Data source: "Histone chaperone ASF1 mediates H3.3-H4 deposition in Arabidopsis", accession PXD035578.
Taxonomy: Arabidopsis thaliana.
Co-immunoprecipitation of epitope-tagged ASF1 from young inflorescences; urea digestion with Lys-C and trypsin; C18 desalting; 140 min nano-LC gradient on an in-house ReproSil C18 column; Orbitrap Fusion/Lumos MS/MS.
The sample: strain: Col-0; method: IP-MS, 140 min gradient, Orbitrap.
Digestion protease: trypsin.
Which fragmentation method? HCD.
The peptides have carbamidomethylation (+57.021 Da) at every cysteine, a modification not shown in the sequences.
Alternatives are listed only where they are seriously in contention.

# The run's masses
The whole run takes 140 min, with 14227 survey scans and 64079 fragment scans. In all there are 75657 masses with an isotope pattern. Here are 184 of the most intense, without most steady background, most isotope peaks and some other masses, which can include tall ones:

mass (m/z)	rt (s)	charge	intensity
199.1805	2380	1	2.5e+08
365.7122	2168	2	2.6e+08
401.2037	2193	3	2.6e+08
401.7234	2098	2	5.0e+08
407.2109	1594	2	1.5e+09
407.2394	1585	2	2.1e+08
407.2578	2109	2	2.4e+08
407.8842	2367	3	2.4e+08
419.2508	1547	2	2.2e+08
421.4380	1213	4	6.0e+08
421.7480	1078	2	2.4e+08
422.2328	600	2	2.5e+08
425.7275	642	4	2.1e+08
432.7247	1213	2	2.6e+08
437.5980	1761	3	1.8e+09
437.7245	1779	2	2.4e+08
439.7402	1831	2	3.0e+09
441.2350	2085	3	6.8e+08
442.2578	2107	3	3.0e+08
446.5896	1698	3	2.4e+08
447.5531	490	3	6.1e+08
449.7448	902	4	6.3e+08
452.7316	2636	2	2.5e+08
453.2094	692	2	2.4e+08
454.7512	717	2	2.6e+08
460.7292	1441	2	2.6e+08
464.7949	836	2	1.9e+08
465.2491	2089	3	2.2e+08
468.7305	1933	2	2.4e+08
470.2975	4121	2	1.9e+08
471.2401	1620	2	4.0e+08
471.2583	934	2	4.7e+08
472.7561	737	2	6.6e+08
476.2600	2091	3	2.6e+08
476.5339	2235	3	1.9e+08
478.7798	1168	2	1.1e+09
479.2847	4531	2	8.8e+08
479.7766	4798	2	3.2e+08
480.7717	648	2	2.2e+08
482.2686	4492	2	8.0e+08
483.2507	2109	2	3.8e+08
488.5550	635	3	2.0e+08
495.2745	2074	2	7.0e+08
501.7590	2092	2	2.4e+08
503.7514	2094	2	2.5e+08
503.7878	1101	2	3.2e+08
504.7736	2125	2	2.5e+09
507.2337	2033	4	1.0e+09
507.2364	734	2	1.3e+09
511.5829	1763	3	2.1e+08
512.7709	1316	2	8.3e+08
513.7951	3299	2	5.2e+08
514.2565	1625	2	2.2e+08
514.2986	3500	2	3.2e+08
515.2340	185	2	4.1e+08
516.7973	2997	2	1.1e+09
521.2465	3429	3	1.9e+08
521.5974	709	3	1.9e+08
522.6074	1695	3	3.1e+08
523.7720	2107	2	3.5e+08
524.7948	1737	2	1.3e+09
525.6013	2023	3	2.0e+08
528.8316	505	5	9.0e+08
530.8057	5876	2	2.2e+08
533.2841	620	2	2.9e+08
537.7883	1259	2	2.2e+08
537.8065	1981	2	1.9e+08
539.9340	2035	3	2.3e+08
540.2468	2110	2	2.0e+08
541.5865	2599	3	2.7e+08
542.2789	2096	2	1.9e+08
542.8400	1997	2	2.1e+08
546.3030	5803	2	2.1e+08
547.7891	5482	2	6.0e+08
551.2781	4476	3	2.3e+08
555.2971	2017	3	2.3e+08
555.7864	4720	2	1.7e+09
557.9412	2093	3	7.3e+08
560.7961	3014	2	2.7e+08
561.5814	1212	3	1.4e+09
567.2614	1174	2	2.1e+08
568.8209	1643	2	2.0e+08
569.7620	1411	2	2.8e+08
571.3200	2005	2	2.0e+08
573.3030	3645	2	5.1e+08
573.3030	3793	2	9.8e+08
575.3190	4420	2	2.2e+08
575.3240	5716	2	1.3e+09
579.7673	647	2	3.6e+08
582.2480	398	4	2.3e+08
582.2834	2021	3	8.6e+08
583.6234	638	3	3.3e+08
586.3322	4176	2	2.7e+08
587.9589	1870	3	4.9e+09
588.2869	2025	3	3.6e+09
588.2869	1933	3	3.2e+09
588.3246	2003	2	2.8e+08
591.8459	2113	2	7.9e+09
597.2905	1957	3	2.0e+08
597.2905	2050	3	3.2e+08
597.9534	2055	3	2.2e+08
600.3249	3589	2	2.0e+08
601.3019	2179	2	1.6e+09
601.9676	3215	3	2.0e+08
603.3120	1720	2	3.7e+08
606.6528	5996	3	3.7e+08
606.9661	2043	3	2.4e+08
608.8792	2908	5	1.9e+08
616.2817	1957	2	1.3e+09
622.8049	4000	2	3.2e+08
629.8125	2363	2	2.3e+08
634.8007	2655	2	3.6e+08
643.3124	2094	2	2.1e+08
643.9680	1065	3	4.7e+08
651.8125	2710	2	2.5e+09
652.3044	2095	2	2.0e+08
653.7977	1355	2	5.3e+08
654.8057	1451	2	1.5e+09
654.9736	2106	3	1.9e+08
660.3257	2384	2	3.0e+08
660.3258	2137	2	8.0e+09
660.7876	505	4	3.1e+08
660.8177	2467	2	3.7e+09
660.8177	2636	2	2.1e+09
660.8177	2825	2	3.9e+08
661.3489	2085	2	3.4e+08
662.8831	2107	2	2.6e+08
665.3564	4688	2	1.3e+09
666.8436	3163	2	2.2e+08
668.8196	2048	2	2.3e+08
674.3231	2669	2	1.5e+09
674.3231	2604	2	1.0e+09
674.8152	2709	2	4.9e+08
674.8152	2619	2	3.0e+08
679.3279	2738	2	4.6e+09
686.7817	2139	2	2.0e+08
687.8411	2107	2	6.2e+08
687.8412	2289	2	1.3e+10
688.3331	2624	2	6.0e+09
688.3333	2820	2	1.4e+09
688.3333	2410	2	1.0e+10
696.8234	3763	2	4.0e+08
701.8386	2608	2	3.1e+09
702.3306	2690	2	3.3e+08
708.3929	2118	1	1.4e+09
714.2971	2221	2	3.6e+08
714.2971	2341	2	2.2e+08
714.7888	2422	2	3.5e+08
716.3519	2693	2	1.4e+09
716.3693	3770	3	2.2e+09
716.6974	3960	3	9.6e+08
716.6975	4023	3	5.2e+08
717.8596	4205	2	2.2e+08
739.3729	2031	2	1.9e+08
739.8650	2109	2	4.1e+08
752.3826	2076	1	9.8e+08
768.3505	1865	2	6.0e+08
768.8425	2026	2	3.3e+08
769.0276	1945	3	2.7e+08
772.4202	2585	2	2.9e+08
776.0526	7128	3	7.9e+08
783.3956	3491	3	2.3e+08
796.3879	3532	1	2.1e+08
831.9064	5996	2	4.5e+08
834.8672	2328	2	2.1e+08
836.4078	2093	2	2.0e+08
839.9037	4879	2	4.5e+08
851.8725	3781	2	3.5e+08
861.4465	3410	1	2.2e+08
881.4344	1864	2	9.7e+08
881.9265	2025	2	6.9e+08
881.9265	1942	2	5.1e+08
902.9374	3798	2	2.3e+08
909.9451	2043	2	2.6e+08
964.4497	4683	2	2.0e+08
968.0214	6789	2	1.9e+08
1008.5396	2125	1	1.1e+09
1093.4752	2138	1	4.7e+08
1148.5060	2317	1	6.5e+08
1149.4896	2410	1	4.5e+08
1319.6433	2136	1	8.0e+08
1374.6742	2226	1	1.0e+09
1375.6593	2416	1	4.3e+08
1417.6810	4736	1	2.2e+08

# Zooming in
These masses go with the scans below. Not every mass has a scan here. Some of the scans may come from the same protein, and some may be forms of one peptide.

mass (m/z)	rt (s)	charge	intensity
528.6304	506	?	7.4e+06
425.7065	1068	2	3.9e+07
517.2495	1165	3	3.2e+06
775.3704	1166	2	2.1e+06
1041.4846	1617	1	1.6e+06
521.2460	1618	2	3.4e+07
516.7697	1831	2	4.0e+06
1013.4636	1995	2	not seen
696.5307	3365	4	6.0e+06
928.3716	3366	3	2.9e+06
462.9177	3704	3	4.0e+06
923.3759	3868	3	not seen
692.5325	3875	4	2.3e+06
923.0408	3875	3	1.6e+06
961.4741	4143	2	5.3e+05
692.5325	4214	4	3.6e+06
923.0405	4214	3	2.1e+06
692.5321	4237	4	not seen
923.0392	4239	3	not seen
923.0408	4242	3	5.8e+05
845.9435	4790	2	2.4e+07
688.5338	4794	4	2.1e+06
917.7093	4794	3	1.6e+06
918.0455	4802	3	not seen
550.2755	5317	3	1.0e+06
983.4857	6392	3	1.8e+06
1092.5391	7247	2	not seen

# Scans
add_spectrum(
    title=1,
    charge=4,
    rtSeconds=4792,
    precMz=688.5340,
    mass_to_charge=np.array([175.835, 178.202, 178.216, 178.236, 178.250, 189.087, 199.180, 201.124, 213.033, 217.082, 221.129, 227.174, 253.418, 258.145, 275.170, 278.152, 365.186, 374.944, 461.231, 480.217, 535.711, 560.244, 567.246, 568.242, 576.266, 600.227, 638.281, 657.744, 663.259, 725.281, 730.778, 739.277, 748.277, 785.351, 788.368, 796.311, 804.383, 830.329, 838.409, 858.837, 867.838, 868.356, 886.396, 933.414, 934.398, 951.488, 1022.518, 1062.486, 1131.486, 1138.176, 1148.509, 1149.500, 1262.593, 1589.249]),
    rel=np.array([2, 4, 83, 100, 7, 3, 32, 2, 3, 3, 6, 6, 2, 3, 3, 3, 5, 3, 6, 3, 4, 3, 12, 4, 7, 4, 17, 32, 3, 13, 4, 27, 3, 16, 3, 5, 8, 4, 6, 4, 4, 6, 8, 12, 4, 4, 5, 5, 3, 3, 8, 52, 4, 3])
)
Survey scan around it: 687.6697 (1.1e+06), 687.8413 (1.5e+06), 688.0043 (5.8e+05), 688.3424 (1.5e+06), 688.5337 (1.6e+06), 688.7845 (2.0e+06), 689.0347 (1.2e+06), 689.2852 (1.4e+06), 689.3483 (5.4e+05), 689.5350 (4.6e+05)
Peak labels: 278.152 is y2 +MK; 365.186 is y3 +S; 480.217 is y4 +D; 567.246 is y5 +S; 638.281 is y6 +A; 785.351 is y7 +F; 886.396 is y8 +T; 748.277 is b6; 535.711 is b9 2+ +NAH; 600.227 is b10 2+ +E; 657.744 is b11 2+ +D; 739.277 is b12 2+ +Y; 867.838 is b15 2+ +ISG; 796.311 is b21 3+; 1131.486 is y20-H2O 2+; 830.329 is b14-H2O 2+; 858.837 is b15-H2O 2+; 258.145 is int ISG
Suggested sequence: SCSHEFNAHEDYISGMTFASDSMK
ID confidence: 99%
Source protein: WD repeat-containing protein 55 (WDR55, O80775)

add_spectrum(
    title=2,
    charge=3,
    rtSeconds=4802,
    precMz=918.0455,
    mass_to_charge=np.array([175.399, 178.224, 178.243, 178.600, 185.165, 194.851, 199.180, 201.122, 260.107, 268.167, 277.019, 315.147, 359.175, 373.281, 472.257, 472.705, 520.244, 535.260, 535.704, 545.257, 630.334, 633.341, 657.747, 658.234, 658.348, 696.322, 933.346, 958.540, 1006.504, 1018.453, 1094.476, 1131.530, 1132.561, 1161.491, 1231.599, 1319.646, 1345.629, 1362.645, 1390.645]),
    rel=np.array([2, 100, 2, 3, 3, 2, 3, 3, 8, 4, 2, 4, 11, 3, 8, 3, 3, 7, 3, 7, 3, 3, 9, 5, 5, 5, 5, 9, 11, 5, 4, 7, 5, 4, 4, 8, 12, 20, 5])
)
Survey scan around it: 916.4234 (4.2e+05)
Peak labels: 1161.491 is y11; 933.346 is b8; 535.704 is b9 2+ +H; 657.747 is b11 2+ +ED
Suggested sequence: SCSHEFNAHEDYISGMTFASDSMK via the M+1 peak
ID confidence: 60%
Not ruled out: none of these, probability 40%
Source protein: WD repeat-containing protein 55 (WDR55, O80775), if the peptide is right

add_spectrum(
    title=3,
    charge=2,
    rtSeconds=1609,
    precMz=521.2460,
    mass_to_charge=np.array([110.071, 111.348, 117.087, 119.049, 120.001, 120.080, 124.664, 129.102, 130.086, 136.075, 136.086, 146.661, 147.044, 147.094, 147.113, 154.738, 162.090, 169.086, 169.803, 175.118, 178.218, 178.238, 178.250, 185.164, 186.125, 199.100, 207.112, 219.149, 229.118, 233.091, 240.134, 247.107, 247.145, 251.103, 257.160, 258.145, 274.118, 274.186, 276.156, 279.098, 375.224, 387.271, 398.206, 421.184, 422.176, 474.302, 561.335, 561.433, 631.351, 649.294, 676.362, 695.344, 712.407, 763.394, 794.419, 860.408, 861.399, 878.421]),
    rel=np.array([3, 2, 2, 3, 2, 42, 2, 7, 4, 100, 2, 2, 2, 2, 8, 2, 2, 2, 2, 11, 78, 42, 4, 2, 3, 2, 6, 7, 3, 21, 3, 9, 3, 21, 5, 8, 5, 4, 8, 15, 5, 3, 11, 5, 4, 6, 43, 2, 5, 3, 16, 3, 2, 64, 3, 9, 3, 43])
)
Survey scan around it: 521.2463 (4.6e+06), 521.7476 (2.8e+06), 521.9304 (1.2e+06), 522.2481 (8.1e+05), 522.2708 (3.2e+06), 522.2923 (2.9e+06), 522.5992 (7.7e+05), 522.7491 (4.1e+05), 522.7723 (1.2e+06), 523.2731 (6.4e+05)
Peak labels: 175.118 is y1 +R; 274.186 is y2 +V; 387.271 is y3 +L; 474.302 is y4 +S; 561.335 is y5 +S; 676.362 is y6 +D; 763.394 is y7 +S; 878.421 is y8 +D; 279.098 is b2 +YD; 257.160 is y2-NH3; 860.408 is y8-H2O; 861.399 is y8-NH3; 251.103 is a2; 136.075 is imm Y
Suggested sequence: YDSDSSLVR
ID confidence: 99%
Source protein: WD repeat-containing protein 55 (WDR55, O80775)

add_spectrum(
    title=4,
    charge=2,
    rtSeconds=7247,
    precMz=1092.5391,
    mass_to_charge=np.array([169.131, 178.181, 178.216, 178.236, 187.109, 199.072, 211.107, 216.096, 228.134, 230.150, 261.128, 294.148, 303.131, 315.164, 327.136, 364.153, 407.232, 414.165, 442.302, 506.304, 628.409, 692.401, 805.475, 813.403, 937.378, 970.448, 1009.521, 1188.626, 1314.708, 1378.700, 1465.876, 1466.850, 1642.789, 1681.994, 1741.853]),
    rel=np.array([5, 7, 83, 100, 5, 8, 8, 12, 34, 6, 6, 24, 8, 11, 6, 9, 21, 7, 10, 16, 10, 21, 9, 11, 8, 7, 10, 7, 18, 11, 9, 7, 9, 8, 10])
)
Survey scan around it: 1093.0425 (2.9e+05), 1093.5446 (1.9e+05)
Peak labels: 294.148 is y2 +M(+15.99)K; 407.232 is y3 +I; 506.304 is y4 +V; 692.401 is y6 +SV; 805.475 is y7 +L; 1378.700 is y12; 1741.853 is y15 +SEF; 228.134 is b2 +VQ; 315.164 is b3 +S; 230.150 is y2-CH4SO; 442.302 is y4-CH4SO; 1314.708 is y12-CH4SO; 970.448 is y17-NH3 2+; 211.107 is b2-NH3; 303.131 is int SQS
Suggested sequence: VQSQSEFSEDELLSVVIM(+15.99)K
ID confidence: 99%
Source protein: WD repeat-containing protein 55 (WDR55, O80775)

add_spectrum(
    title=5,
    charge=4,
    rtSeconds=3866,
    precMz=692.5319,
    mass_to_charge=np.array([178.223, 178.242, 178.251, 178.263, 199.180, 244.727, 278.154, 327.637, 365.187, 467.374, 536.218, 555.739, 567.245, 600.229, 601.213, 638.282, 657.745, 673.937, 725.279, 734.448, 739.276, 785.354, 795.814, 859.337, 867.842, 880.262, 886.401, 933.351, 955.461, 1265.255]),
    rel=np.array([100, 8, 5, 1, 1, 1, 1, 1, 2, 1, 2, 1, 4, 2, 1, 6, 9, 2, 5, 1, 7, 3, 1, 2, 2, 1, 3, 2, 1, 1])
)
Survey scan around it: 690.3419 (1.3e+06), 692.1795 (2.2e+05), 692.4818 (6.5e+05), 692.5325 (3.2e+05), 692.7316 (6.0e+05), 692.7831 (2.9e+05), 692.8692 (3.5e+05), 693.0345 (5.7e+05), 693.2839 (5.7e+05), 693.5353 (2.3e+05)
Relative to scan 1, this peptide measures about 15.99 Da heavier. The peaks in common include scan 1's b12 2+, b15 2+, y2, y3, y5, y6, y7 and y8.
Peak labels: 278.154 is y2 +MK; 365.187 is y3 +S; 567.245 is y5 +SD; 638.282 is y6 +A; 785.354 is y7 +F; 886.401 is y8 +T; 601.213 is b5; 933.351 is b8 +FNA; 600.229 is b10 2+ +HE; 657.745 is b11 2+ +D; 739.276 is b12 2+ +Y; 795.814 is b13 2+ +I; 867.842 is b15 2+ +SG; 859.337 is b15-NH3 2+
Suggested sequence: SCSHEFNAHEDYISGM(+15.99)TFASDSMK
ID confidence: 99%
Source protein: WD repeat-containing protein 55 (WDR55, O80775)

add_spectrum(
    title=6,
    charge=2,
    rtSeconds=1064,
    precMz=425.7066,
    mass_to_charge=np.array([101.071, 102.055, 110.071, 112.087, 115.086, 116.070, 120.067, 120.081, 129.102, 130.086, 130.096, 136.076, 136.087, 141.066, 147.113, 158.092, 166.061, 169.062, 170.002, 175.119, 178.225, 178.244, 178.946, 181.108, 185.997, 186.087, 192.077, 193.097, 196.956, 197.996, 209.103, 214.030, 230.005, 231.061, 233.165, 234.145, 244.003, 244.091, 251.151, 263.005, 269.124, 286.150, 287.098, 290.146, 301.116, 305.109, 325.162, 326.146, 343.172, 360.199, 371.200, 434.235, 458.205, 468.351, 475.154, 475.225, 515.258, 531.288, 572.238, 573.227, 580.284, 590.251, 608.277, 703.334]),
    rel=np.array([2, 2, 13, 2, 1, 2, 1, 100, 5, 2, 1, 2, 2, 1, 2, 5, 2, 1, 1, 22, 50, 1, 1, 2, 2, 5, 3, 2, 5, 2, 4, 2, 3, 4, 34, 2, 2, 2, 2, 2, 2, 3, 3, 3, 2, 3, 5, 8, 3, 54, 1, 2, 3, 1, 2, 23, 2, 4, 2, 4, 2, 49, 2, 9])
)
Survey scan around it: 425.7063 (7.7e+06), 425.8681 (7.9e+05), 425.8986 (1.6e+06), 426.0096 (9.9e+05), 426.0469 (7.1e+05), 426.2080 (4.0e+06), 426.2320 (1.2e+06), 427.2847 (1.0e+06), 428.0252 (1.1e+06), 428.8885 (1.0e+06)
Peak labels: 175.119 is y1 +R; 360.199 is y3 +GQ; 475.225 is y4 +D; 590.251 is y5 +D; 703.334 is y6 +I; 158.092 is y1-NH3; 286.150 is y2-NH3; 343.172 is y3-NH3; 572.238 is y5-H2O; 573.227 is y5-NH3; 233.165 is a2; 186.087 is int GQ; 231.061 is int DD; 301.116 is int DGQ; 101.071 is imm Q; 112.087 is imm R-NH3; 120.081 is imm F
Suggested sequence: FIDDGQR
ID confidence: 95%
Source protein: WD repeat-containing protein 55 (WDR55, O80775)

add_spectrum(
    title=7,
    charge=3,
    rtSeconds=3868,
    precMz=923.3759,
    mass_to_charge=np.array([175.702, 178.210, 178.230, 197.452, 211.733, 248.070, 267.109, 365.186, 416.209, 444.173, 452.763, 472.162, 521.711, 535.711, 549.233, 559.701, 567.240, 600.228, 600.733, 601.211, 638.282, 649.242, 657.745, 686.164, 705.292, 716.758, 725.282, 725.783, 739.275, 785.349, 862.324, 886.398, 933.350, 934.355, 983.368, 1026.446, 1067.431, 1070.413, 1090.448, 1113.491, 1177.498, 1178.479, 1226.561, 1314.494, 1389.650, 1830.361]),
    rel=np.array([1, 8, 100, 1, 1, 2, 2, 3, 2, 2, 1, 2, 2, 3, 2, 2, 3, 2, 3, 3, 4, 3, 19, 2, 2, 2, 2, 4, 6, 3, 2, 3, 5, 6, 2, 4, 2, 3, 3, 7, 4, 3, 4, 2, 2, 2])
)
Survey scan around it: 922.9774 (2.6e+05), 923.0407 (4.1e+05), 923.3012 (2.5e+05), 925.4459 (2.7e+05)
Peak labels: 365.186 is y3 +SMK; 567.240 is y5 +SD; 638.282 is y6 +A; 785.349 is y7 +F; 886.398 is y8 +T; 1090.448 is y10 +GM(+15.99); 1177.498 is y11 +S; 248.070 is b2 +SC; 472.162 is b4 +SH; 601.211 is b5 +E; 862.324 is b7 +FN; 933.350 is b8 +A; 1070.413 is b9 +H; 535.711 is b9 2+; 600.228 is b10 2+ +E; 1314.494 is b11 +D; 657.745 is b11 2+; 739.275 is b12 2+ +Y; 549.233 is y5-H2O; 1113.491 is y11-CH4SO; 983.368 is b17-NH3 2+; 600.733 is b10 2+ M+1; 934.355 is b8 M+1
Suggested sequence: SCSHEFNAHEDYISGM(+15.99)TFASDSMK via the M+1 peak
ID confidence: 99%
Source protein: WD repeat-containing protein 55 (WDR55, O80775)

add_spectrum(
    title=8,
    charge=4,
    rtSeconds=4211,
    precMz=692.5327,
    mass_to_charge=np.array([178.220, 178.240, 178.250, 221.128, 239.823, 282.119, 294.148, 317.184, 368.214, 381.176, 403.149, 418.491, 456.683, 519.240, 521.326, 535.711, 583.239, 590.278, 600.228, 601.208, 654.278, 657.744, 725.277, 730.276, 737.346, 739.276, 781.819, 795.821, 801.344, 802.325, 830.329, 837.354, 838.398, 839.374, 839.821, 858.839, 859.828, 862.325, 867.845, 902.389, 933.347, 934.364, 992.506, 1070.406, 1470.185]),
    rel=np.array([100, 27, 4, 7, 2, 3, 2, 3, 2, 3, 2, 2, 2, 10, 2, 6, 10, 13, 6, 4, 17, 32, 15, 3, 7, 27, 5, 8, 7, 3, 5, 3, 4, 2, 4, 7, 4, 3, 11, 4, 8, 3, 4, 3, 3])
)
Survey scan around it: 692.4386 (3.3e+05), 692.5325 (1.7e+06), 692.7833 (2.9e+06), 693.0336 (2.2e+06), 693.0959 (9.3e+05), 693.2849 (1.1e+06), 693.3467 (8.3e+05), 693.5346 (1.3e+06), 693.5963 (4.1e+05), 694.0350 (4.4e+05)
The same precursor as scan 5, but 6 min later. A modification may sit on another residue here, which would move the fragments between the two sites. Recurring here: that scan's b5, b8, b10 2+, b11 2+, b12 2+, b13 2+ and b15 2+.
Peak labels: 294.148 is y2 +M(+15.99)K; 381.176 is y3 +S; 583.239 is y5 +SD; 654.278 is y6 +A; 801.344 is y7 +F; 902.389 is y8 +T; 601.208 is b5; 862.325 is b7 +FN; 933.347 is b8 +A; 1070.406 is b9 +H; 535.711 is b9 2+; 600.228 is b10 2+ +E; 657.744 is b11 2+ +D; 739.276 is b12 2+ +Y; 795.821 is b13 2+ +I; 867.845 is b15 2+ +SG; 317.184 is y3-CH4SO; 519.240 is y5-CH4SO; 590.278 is y6-CH4SO; 737.346 is y7-CH4SO; 838.398 is y8-CH4SO; 730.276 is b12-H2O 2+; 830.329 is b14-H2O 2+; 858.839 is b15-H2O 2+
Suggested sequence: SCSHEFNAHEDYISGMTFASDSM(+15.99)K
ID confidence: 99%
Source protein: WD repeat-containing protein 55 (WDR55, O80775)

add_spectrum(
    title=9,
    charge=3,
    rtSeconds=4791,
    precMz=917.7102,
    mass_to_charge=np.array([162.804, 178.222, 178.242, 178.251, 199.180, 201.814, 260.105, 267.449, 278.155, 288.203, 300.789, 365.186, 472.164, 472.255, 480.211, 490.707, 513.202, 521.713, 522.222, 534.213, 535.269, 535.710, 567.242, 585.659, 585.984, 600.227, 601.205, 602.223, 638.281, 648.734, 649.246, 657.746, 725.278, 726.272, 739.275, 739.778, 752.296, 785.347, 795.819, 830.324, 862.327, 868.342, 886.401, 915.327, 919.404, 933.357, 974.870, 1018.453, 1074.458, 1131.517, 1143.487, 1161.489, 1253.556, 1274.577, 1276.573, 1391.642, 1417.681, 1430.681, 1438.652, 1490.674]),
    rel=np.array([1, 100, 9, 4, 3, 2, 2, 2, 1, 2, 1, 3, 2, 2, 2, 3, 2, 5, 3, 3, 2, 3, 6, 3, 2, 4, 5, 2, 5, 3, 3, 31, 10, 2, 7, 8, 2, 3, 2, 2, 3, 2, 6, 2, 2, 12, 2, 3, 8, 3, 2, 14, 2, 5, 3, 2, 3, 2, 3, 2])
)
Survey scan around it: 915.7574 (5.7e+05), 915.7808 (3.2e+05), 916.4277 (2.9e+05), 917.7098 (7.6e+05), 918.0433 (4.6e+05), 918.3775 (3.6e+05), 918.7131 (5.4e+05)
Same neutral mass as scan 1, at another charge and at about the same time. The peaks in common include that scan's b12 2+, y2, y3, y4, y5, y6, y7 and y8.
Peak labels: 278.155 is y2 +MK; 365.186 is y3 +S; 480.211 is y4 +D; 567.242 is y5 +S; 638.281 is y6 +A; 785.347 is y7 +F; 886.401 is y8 +T; 1074.458 is y10 +GM; 1161.489 is y11 +S; 1274.577 is y12 +I; 472.164 is b4; 601.205 is b5 +E; 862.327 is b7 +FN; 933.357 is b8 +A; 535.710 is b9 2+ +H; 600.227 is b10 2+ +E; 657.746 is b11 2+ +D; 739.275 is b12 2+ +Y; 795.819 is b13 2+ +I; 1143.487 is y11-H2O; 915.327 is b8-H2O; 648.734 is b11-H2O 2+; 830.324 is b14-H2O 2+; 974.870 is b17-H2O 2+; 739.778 is b12 2+ M+1
Suggested sequence: SCSHEFNAHEDYISGMTFASDSMK
ID confidence: 99%
Source protein: WD repeat-containing protein 55 (WDR55, O80775)

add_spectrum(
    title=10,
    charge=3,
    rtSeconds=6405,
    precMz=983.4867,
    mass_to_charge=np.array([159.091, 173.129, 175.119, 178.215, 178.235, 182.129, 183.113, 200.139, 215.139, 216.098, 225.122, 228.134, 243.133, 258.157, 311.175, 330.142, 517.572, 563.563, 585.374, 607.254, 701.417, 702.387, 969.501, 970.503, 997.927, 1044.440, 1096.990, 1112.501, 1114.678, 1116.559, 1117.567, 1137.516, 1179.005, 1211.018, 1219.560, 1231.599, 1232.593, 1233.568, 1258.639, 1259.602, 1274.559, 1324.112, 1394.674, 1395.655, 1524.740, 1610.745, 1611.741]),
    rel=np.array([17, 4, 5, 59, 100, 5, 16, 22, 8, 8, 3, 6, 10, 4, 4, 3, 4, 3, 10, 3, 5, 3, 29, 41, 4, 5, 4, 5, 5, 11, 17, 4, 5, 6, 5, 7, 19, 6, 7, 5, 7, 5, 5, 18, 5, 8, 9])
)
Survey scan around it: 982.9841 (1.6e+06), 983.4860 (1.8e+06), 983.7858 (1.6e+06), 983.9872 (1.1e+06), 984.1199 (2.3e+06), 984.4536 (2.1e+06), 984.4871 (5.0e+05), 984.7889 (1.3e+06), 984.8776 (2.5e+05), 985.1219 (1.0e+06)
Peak labels: -
Suggested sequence: no peptide assigned

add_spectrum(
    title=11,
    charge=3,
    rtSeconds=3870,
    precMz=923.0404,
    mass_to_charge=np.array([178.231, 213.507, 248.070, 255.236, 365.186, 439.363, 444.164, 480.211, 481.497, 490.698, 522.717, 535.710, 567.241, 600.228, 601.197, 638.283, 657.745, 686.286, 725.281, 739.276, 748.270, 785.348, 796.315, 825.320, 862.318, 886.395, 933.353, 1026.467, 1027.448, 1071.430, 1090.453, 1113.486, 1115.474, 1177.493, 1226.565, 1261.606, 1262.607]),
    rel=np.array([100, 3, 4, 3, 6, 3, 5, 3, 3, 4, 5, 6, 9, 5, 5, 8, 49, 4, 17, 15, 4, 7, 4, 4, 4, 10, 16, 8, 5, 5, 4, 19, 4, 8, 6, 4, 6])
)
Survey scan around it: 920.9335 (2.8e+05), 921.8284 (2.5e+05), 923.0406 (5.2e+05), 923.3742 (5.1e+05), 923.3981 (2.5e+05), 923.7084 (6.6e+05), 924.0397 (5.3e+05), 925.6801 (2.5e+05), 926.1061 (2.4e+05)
Same neutral mass as scan 5, in a different charge state and at about the same time. Shared peaks include scan 5's b10 2+, b11 2+, b12 2+, y3, y5, y6, y7 and y8.
Peak labels: 365.186 is y3 +SMK; 480.211 is y4 +D; 567.241 is y5 +S; 638.283 is y6 +A; 785.348 is y7 +F; 886.395 is y8 +T; 1090.453 is y10 +GM(+15.99); 1177.493 is y11 +S; 248.070 is b2 +SC; 601.197 is b5 +SHE; 748.270 is b6 +F; 862.318 is b7 +N; 933.353 is b8 +A; 535.710 is b9 2+ +H; 600.228 is b10 2+ +E; 657.745 is b11 2+ +D; 739.276 is b12 2+ +Y; 1113.486 is y11-CH4SO; 1226.565 is y12-CH4SO
Suggested sequence: SCSHEFNAHEDYISGM(+15.99)TFASDSMK
ID confidence: 99%
Source protein: WD repeat-containing protein 55 (WDR55, O80775)

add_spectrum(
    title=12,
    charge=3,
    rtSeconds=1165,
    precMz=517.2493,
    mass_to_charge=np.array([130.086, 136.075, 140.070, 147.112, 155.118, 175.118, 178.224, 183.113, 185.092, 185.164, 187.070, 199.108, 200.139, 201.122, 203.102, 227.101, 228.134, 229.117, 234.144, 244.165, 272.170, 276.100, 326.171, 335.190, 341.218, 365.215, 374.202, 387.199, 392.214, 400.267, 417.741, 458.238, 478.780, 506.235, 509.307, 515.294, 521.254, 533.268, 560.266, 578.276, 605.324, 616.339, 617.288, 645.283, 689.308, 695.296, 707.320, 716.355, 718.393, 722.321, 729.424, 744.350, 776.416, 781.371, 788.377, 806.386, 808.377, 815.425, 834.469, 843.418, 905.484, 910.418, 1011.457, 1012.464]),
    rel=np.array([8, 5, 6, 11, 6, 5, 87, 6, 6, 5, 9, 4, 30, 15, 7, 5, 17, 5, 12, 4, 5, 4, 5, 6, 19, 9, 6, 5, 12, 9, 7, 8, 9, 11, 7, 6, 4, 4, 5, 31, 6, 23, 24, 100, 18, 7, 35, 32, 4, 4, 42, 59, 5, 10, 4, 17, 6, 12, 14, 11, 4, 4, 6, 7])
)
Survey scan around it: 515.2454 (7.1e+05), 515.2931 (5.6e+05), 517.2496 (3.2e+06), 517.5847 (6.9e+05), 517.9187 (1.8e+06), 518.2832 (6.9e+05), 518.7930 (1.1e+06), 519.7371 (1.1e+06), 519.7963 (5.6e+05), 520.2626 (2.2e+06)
Peak labels: 147.112 is y1 +K; 234.144 is y2 +S; 335.190 is y3 +T; 392.214 is y4 +G; 521.254 is y5 +E; 578.276 is y6 +G; 707.320 is y7 +E; 806.386 is y8 +V; 387.199 is b3 +RTE; 645.283 is b5 +EE; 744.350 is b6 +V; 843.418 is b7 +V; 130.086 is y1-NH3; 374.202 is y4-H2O; 560.266 is y6-H2O; 689.308 is y7-H2O; 788.377 is y8-H2O; 1012.464 is b9-NH3; 506.235 is b9-H2O 2+; 617.288 is a5; 716.355 is a6; 815.425 is a7; 187.070 is int EG; 201.122 is int EV-CO; 229.117 is int EV
Suggested sequence: RTEEEVVEGEGTSK
ID confidence: 99%
Source protein: Translocase of chloroplast 132, chloroplastic (TOC132, Q9SLF3)

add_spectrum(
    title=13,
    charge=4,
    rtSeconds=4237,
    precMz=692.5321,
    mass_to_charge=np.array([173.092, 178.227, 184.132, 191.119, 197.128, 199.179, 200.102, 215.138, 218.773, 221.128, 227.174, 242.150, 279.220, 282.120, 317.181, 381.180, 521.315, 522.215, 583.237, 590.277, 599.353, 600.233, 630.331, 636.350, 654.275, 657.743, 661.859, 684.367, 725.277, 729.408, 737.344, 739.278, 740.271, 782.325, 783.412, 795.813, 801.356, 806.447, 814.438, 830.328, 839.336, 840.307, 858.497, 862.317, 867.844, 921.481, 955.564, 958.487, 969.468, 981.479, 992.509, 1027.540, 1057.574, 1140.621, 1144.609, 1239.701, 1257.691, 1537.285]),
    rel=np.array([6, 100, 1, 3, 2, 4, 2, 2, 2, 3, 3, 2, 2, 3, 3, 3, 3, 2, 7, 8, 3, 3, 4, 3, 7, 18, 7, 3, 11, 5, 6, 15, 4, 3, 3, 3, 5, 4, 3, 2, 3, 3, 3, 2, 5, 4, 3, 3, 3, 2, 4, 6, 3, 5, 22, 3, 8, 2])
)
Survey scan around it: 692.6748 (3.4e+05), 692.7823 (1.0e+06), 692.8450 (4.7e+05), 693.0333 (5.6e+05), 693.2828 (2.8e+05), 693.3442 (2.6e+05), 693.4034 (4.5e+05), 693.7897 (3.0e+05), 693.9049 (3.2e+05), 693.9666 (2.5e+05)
Same neutral mass as scan 11, at another charge, but 6 min later. A modification may sit on another residue here, which would move the fragments between the two sites. The peaks in common include scan 11's b7, b10 2+, b11 2+ and b12 2+.
Peak labels: 381.180 is y3 +SM(+15.99)K; 583.237 is y5 +SD; 654.275 is y6 +A; 801.356 is y7 +F; 862.317 is b7; 600.233 is b10 2+ +AHE; 657.743 is b11 2+ +D; 739.278 is b12 2+ +Y; 795.813 is b13 2+ +I; 839.336 is b14 2+ +S; 867.844 is b15 2+ +G; 317.181 is y3-CH4SO; 590.277 is y6-CH4SO; 737.344 is y7-CH4SO; 830.328 is b14-H2O 2+
Suggested sequence: SCSHEFNAHEDYISGMTFASDSM(+15.99)K
ID confidence: 90%
Source protein: WD repeat-containing protein 55 (WDR55, O80775)

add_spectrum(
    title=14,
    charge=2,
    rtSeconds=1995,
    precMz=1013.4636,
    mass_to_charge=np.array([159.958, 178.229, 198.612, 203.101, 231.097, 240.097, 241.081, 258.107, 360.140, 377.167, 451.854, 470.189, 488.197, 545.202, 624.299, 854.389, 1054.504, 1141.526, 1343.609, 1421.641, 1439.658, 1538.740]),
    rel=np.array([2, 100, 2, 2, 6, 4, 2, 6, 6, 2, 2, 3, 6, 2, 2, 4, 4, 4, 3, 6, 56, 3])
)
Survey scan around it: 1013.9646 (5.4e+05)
Peak labels: 624.299 is y6; 854.389 is y8 +TE; 1054.504 is y10 +SI; 1141.526 is y11 +S; 1439.658 is y14 +PSN; 1538.740 is y15 +V; 231.097 is b2 +TE; 360.140 is b3 +E; 488.197 is b4 +Q; 1421.641 is y14-H2O; 470.189 is b4-H2O; 203.101 is a2; 240.097 is int EQ-H2O; 258.107 is int EQ
Suggested sequence: TEEQVPSNSSITETSSSSR
ID confidence: 90%
Source protein: hypothetical protein (AT9943_LOCUS11835, A0A7G2EKM3)

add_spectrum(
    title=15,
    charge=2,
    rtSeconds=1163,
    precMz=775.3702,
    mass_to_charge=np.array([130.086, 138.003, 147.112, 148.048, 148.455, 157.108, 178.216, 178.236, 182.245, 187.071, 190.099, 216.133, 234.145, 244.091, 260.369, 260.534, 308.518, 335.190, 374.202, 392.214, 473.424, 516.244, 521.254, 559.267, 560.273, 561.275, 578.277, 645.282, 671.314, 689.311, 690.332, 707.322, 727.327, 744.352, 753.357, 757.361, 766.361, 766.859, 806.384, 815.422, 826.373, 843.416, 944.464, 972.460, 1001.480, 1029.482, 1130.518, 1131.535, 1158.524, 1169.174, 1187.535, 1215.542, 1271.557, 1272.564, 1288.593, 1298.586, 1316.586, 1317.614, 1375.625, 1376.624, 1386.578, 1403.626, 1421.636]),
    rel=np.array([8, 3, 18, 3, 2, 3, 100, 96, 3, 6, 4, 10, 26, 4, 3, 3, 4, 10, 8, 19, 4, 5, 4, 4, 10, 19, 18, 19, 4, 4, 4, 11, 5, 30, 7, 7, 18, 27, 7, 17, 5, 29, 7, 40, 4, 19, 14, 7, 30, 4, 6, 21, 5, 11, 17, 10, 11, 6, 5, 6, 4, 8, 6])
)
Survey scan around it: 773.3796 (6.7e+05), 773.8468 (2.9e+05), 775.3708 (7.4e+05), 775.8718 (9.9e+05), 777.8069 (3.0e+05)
The same neutral mass as scan 12, at another charge and at about the same time. Shared peaks include that scan's y1, y2, y3, y4, y5, y6, y7 and y8.
Peak labels: 147.112 is y1 +K; 234.145 is y2 +S; 335.190 is y3 +T; 392.214 is y4 +G; 521.254 is y5 +E; 578.277 is y6 +G; 707.322 is y7 +E; 806.384 is y8 +V; 516.244 is b4; 645.282 is b5 +E; 744.352 is b6 +V; 843.416 is b7 +V; 972.460 is b8 +E; 1029.482 is b9 +G; 1158.524 is b10 +E; 1215.542 is b11 +G; 1316.586 is b12 +T; 1403.626 is b13 +S; 130.086 is y1-NH3; 216.133 is y2-H2O; 374.202 is y4-H2O; 560.273 is y6-H2O; 689.311 is y7-H2O; 1375.625 is y13-H2O; 727.327 is b6-NH3; 1298.586 is b12-H2O; 1386.578 is b13-NH3; 815.422 is a7; 944.464 is a8; 1001.480 is a9; 1288.593 is a12; 766.361 is prec-H2O 2+; 766.859 is prec-NH3 2+; 187.071 is int EG; 244.091 is int GEG; 1376.624 is y13-H2O M+1
Suggested sequence: RTEEEVVEGEGTSK
ID confidence: 99%
Source protein: Translocase of chloroplast 132, chloroplastic (TOC132, Q9SLF3)

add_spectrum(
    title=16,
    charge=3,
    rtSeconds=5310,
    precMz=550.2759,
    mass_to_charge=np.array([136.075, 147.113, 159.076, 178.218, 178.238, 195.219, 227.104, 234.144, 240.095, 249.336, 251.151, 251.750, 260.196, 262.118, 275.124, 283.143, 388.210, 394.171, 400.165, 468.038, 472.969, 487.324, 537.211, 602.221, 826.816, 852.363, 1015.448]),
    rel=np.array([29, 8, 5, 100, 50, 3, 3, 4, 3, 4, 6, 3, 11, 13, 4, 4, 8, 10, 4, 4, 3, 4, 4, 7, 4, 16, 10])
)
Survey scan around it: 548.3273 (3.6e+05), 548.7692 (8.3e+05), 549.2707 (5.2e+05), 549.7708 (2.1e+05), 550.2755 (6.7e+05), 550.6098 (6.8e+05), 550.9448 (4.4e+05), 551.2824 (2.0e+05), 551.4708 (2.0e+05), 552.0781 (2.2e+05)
Peak labels: 260.196 is y2 +KI; 487.324 is y4 +NI; 251.151 is b2 +LH; 388.210 is b3 +H; 852.363 is b7; 136.075 is imm Y
Suggested sequence: LHHFDSDYFNIKI
ID confidence: 90%
Source protein: Eukaryotic translation initiation factor 3 subunit I (TIF3I1, Q38884)

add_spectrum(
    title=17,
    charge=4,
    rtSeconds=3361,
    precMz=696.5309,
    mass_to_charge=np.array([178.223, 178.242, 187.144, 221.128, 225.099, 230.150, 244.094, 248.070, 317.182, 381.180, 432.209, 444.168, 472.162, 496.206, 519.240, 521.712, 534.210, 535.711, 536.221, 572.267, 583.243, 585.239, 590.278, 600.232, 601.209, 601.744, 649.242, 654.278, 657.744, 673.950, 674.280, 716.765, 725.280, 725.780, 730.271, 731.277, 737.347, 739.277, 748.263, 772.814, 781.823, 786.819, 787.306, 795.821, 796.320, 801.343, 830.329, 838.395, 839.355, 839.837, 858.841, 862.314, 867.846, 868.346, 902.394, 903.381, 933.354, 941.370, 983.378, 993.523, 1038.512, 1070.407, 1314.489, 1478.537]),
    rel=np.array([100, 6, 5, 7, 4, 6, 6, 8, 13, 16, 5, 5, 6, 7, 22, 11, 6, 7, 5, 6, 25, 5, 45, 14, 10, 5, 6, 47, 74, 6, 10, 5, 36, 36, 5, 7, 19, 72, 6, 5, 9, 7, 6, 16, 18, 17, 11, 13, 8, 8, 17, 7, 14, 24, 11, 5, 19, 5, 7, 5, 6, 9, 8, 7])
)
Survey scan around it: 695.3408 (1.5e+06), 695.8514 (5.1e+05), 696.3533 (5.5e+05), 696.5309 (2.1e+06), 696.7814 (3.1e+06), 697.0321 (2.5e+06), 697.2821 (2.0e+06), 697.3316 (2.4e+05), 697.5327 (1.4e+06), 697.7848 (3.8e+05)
Relative to scan 8, the neutral mass is about 15.99 Da heavier. Shared peaks include that scan's b12 2+, b13 2+, b15 2+, y3, y5, y6, y7 and y8.
Peak labels: 381.180 is y3 +SM(+15.99)K; 496.206 is y4 +D; 583.243 is y5 +S; 654.278 is y6 +A; 801.343 is y7 +F; 902.394 is y8 +T; 248.070 is b2 +SC; 472.162 is b4 +SH; 601.209 is b5 +E; 748.263 is b6 +F; 862.314 is b7 +N; 933.354 is b8 +A; 1070.407 is b9 +H; 535.711 is b9 2+; 600.232 is b10 2+ +E; 1314.489 is b11 +D; 657.744 is b11 2+; 739.277 is b12 2+ +Y; 795.821 is b13 2+ +I; 867.846 is b15 2+ +SG; 941.370 is b16 2+ +M(+15.99); 230.150 is y2-CH4SO; 317.182 is y3-CH4SO; 432.209 is y4-CH4SO; 519.240 is y5-CH4SO; 590.278 is y6-CH4SO; 737.347 is y7-CH4SO; 838.395 is y8-CH4SO; 730.271 is b6-H2O; 649.242 is b11-NH3 2+; 786.819 is b13-H2O 2+; 787.306 is b13-NH3 2+; 830.329 is b14-H2O 2+; 858.841 is b15-H2O 2+; 983.378 is b17-NH3 2+; 444.168 is a4; 225.099 is int SH; 796.320 is b13 2+ M+1; 868.346 is b15 2+ M+1
Suggested sequence: SCSHEFNAHEDYISGM(+15.99)TFASDSM(+15.99)K
ID confidence: 99%
Source protein: WD repeat-containing protein 55 (WDR55, O80775)

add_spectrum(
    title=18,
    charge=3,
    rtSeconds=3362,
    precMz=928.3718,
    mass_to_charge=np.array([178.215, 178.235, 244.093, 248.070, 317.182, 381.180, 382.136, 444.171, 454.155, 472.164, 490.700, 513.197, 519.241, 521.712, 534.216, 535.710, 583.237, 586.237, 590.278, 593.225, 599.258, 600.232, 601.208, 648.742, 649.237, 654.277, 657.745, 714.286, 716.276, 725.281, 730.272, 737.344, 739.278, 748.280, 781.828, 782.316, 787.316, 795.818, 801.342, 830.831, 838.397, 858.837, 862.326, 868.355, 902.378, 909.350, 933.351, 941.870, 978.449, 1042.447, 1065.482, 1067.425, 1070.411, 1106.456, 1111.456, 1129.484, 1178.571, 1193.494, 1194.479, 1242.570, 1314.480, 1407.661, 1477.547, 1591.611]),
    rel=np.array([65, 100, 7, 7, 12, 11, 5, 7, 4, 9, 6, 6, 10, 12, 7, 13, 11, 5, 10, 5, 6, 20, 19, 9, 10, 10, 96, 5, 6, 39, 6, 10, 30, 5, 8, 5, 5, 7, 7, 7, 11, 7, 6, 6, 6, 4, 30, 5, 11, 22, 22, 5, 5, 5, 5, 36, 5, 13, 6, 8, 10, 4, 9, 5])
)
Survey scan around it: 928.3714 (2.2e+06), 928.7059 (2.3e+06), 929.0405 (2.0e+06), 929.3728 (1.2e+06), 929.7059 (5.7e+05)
The same neutral mass as scan 17, in a different charge state and at about the same time. The peaks in common include scan 17's b11 2+, b12 2+, b13 2+, y3, y5, y6, y7 and y8.
Peak labels: 381.180 is y3 +SM(+15.99)K; 583.237 is y5 +SD; 654.277 is y6 +A; 801.342 is y7 +F; 902.378 is y8 +T; 1106.456 is y10 +GM(+15.99); 1193.494 is y11 +S; 248.070 is b2 +SC; 472.164 is b4 +SH; 601.208 is b5 +E; 748.280 is b6 +F; 862.326 is b7 +N; 933.351 is b8 +A; 1070.411 is b9 +H; 535.710 is b9 2+; 600.232 is b10 2+ +E; 1314.480 is b11 +D; 657.745 is b11 2+; 1477.547 is b12 +Y; 739.278 is b12 2+; 795.818 is b13 2+ +I; 317.182 is y3-CH4SO; 519.241 is y5-CH4SO; 590.278 is y6-CH4SO; 737.344 is y7-CH4SO; 838.397 is y8-CH4SO; 1042.447 is y10-CH4SO; 1129.484 is y11-CH4SO; 1242.570 is y12-CH4SO; 454.155 is b4-H2O; 730.272 is b6-H2O; 648.742 is b11-H2O 2+; 649.237 is b11-NH3 2+; 787.316 is b13-NH3 2+; 830.831 is b14-NH3 2+; 858.837 is b15-H2O 2+; 382.136 is int HED
Suggested sequence: SCSHEFNAHEDYISGM(+15.99)TFASDSM(+15.99)K
ID confidence: 99%
Source protein: WD repeat-containing protein 55 (WDR55, O80775)

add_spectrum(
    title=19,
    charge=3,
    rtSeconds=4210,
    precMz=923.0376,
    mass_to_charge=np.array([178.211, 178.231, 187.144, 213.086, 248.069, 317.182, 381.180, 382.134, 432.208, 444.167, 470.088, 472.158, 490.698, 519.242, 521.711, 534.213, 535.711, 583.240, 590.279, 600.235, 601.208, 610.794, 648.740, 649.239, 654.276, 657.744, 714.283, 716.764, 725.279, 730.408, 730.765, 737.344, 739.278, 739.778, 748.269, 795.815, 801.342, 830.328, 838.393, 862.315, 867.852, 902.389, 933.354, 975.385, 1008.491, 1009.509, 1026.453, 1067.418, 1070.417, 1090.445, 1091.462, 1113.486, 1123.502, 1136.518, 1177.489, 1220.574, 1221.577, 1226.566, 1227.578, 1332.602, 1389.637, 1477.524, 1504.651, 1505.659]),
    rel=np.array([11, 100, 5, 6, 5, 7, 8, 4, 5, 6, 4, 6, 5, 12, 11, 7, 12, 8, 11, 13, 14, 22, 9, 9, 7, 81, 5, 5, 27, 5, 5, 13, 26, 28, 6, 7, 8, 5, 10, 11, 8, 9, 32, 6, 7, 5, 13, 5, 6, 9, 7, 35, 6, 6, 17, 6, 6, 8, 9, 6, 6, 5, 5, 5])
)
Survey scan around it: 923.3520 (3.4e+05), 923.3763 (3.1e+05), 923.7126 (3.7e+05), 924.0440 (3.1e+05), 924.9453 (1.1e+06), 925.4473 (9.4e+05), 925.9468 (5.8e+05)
The same neutral mass as scan 5, at another charge, but 6 min later. A modification may sit on another residue here, which would move the fragments between the two sites. The peaks in common include that scan's b5, b8, b10 2+, b11 2+, b12 2+, b13 2+ and b15 2+.
Peak labels: 381.180 is y3 +SM(+15.99)K; 583.240 is y5 +SD; 654.276 is y6 +A; 801.342 is y7 +F; 902.389 is y8 +T; 1090.445 is y10 +GM; 1177.489 is y11 +S; 248.069 is b2 +SC; 472.158 is b4 +SH; 601.208 is b5 +E; 748.269 is b6 +F; 862.315 is b7 +N; 933.354 is b8 +A; 1070.417 is b9 +H; 535.711 is b9 2+; 600.235 is b10 2+ +E; 657.744 is b11 2+ +D; 1477.524 is b12 +Y; 739.278 is b12 2+; 795.815 is b13 2+ +I; 867.852 is b15 2+ +SG; 317.182 is y3-CH4SO; 432.208 is y4-CH4SO; 519.242 is y5-CH4SO; 590.279 is y6-CH4SO; 737.344 is y7-CH4SO; 838.393 is y8-CH4SO; 1026.453 is y10-CH4SO; 1113.486 is y11-CH4SO; 1226.566 is y12-CH4SO; 1389.637 is y13-CH4SO; 648.740 is b11-H2O 2+; 649.239 is b11-NH3 2+; 730.765 is b12-NH3 2+; 830.328 is b14-H2O 2+; 975.385 is b17-NH3 2+; 444.167 is a4; 382.134 is int HED; 739.778 is b12 2+ M+1; 1227.578 is y12-CH4SO M+1
Suggested sequence: SCSHEFNAHEDYISGMTFASDSM(+15.99)K
ID confidence: 99%
Source protein: WD repeat-containing protein 55 (WDR55, O80775)

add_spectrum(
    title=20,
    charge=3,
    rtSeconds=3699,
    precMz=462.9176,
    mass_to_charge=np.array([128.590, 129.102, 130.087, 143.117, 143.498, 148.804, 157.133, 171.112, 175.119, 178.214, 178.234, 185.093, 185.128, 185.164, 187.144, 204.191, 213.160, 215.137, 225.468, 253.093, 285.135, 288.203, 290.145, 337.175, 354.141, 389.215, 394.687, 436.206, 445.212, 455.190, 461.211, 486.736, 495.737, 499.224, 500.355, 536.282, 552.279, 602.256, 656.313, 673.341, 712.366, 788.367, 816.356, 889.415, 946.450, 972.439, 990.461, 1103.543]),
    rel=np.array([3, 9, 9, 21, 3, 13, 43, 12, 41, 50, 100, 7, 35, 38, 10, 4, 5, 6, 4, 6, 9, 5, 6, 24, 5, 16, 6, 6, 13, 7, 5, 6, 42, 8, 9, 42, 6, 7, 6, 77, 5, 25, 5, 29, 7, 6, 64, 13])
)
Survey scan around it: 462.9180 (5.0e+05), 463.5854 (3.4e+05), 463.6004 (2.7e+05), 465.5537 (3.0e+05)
Peak labels: 175.119 is y1 +R; 290.145 is y2 +D; 389.215 is y3 +V; 536.282 is y4 +F; 673.341 is y5 +H; 337.175 is y5 2+; 788.367 is y6 +D; 394.687 is y6 2+; 889.415 is y7 +T; 445.212 is y7 2+; 990.461 is y8 +T; 495.737 is y8 2+; 1103.543 is y9 +I; 552.279 is y9 2+; 185.128 is b2 +LA; 656.313 is y5-NH3; 436.206 is y7-H2O 2+; 157.133 is a2; 143.117 is int AV-CO; 171.112 is int AV; 185.164 is int VI-CO; 187.144 is int IT-CO; 213.160 is int VI; 215.137 is int IT; 253.093 is int DH; 285.135 is int HF; 354.141 is int TDH; 455.190 is int TTDH
Suggested sequence: LAVITTDHFVDR
ID confidence: 99%
Source protein: Eukaryotic translation initiation factor 3 subunit I (TIF3I1, Q38884)

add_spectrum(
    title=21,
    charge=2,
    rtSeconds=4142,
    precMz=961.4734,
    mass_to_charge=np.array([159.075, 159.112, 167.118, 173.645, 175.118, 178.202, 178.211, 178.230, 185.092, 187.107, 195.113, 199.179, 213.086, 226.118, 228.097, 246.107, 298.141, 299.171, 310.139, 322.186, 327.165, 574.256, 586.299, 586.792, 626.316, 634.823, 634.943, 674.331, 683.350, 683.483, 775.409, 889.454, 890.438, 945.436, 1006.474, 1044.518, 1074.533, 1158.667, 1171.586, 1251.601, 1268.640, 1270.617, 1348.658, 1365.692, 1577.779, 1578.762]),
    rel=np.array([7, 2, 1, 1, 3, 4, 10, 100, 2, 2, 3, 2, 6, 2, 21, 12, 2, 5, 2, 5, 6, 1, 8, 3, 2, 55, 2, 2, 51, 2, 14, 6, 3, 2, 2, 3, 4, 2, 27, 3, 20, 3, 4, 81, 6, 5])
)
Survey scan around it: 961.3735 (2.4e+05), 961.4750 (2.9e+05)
Peak labels: -
Suggested sequence: unassigned

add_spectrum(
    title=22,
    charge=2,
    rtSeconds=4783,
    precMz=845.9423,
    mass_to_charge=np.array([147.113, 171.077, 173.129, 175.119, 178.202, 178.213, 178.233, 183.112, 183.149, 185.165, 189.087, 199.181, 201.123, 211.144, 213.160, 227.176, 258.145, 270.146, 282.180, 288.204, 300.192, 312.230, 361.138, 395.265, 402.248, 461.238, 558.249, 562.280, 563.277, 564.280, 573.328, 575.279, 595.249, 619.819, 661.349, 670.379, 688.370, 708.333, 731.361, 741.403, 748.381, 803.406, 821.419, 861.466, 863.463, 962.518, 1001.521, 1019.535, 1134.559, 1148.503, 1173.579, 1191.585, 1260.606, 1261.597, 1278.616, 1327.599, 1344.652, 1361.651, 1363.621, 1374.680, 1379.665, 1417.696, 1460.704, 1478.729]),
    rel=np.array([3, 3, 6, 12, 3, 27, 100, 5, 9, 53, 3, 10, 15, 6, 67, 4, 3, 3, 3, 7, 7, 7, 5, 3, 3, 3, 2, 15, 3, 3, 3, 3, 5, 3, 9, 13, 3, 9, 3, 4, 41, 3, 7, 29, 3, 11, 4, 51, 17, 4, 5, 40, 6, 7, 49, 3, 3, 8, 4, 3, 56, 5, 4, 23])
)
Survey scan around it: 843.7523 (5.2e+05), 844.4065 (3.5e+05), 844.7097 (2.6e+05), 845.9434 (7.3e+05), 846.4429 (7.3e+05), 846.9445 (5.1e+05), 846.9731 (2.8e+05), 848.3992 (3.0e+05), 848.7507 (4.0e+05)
Peak labels: 175.119 is y1 +R; 288.204 is y2 +L; 402.248 is y3 +N; 562.280 is y4 +C; 661.349 is y5 +V; 748.381 is y6 +S; 861.466 is y7 +L; 962.518 is y8 +T; 1019.535 is y9 +G; 1134.559 is y10 +D; 1191.585 is y11 +G; 1278.616 is y12 +S; 1379.665 is y13 +T; 1478.729 is y14 +V; 213.160 is b2 +LV; 312.230 is b3 +V; 731.361 is y6-NH3; 1001.521 is y9-H2O; 1173.579 is y11-H2O; 1260.606 is y12-H2O; 1261.597 is y12-NH3; 1361.651 is y13-H2O; 395.265 is b4-H2O; 185.165 is a2; 171.077 is int TS-H2O; 173.129 is int VT-CO; 183.112 is int VT-H2O; 189.087 is int TS; 201.123 is int VT; 300.192 is int VVT; 361.138 is int TSGD
Suggested sequence: LVVTSGDGTLSVCNLR
ID confidence: 99%
Source protein: WD repeat-containing protein 55 (WDR55, O80775)

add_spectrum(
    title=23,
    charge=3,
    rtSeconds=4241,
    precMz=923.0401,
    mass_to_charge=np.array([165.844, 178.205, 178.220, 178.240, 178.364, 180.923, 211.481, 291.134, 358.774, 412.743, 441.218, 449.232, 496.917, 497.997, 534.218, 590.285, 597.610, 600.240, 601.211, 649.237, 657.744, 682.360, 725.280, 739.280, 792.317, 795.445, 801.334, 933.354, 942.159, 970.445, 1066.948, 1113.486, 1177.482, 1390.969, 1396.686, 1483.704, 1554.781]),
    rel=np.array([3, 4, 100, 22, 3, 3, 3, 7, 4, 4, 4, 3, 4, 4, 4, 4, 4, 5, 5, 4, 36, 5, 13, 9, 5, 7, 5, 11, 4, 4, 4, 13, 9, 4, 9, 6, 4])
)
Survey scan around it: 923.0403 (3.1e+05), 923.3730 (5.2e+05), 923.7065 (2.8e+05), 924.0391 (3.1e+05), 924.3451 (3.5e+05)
The same neutral mass as scan 5, at another charge, but 6 min later. A modification may sit on another residue here, which would move the fragments between the two sites. The peaks in common include that scan's b5, b8, b10 2+, b11 2+ and b12 2+.
Peak labels: 801.334 is y7; 1177.482 is y11; 601.211 is b5; 933.354 is b8 +FNA; 600.240 is b10 2+ +HE; 657.744 is b11 2+ +D; 739.280 is b12 2+ +Y; 1113.486 is y11-CH4SO; 649.237 is b11-NH3 2+
Suggested sequence: SCSHEFNAHEDYISGMTFASDSM(+15.99)K
ID confidence: 70%
Not ruled out: SCSHEFNAHEDYISGM(+15.99)TFASDSMK, probability 20%
Source protein: WD repeat-containing protein 55 (WDR55, O80775)

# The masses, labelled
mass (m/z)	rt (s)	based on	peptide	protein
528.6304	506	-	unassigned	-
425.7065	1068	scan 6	FIDDGQR	WDR55
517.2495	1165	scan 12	RTEEEVVEGEGTSK	TOC132
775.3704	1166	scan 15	RTEEEVVEGEGTSK	TOC132
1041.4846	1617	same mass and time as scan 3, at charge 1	YDSDSSLVR	WDR55
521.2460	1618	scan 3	YDSDSSLVR	WDR55
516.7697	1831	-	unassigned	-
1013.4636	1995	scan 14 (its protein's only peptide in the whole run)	TEEQVPSNSSITETSSSSR	hypothetical protein (A0A7G2EKM3) (rests on one peptide)
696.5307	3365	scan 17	SCSHEFNAHEDYISGM(+15.99)TFASDSM(+15.99)K	WDR55
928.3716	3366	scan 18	SCSHEFNAHEDYISGM(+15.99)TFASDSM(+15.99)K	WDR55
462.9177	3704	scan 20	LAVITTDHFVDR	TIF3I1
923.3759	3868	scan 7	SCSHEFNAHEDYISGM(+15.99)TFASDSMK via the M+1 peak	WDR55
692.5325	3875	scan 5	SCSHEFNAHEDYISGM(+15.99)TFASDSMK	WDR55
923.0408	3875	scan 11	SCSHEFNAHEDYISGM(+15.99)TFASDSMK	WDR55
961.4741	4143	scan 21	unassigned	-
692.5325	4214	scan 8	SCSHEFNAHEDYISGMTFASDSM(+15.99)K	WDR55
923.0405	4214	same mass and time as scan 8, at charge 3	SCSHEFNAHEDYISGMTFASDSM(+15.99)K	WDR55
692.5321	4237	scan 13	SCSHEFNAHEDYISGMTFASDSM(+15.99)K	WDR55
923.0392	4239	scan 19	SCSHEFNAHEDYISGMTFASDSM(+15.99)K	WDR55
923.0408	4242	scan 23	SCSHEFNAHEDYISGMTFASDSM(+15.99)K (site uncertain)	WDR55
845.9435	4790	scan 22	LVVTSGDGTLSVCNLR	WDR55
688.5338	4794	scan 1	SCSHEFNAHEDYISGMTFASDSMK	WDR55
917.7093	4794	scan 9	SCSHEFNAHEDYISGMTFASDSMK	WDR55
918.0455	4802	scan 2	SCSHEFNAHEDYISGMTFASDSMK via the M+1 peak (uncertain)	WDR55, if the peptide is right
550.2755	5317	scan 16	LHHFDSDYFNIKI	TIF3I1
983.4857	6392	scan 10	unassigned	-
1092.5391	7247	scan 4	VQSQSEFSEDELLSVVIM(+15.99)K	WDR55

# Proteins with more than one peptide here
- Scans 1, 3, 4, 5, 6, 7, 8, 9, 11, 13, 17, 18, 19, 22 and 23: 5 peptides of WD repeat-containing protein 55 (WDR55, O80775). These scans cover residues 35-43, 59-65, 126-165 and 169-187 of its 353 residues. Scan 2 may belong here too.
- Scans 16 and 20: 2 peptides of Eukaryotic translation initiation factor 3 subunit I (TIF3I1, Q38884). These scans cover residues 107-118 and 316-328 of its 328 residues.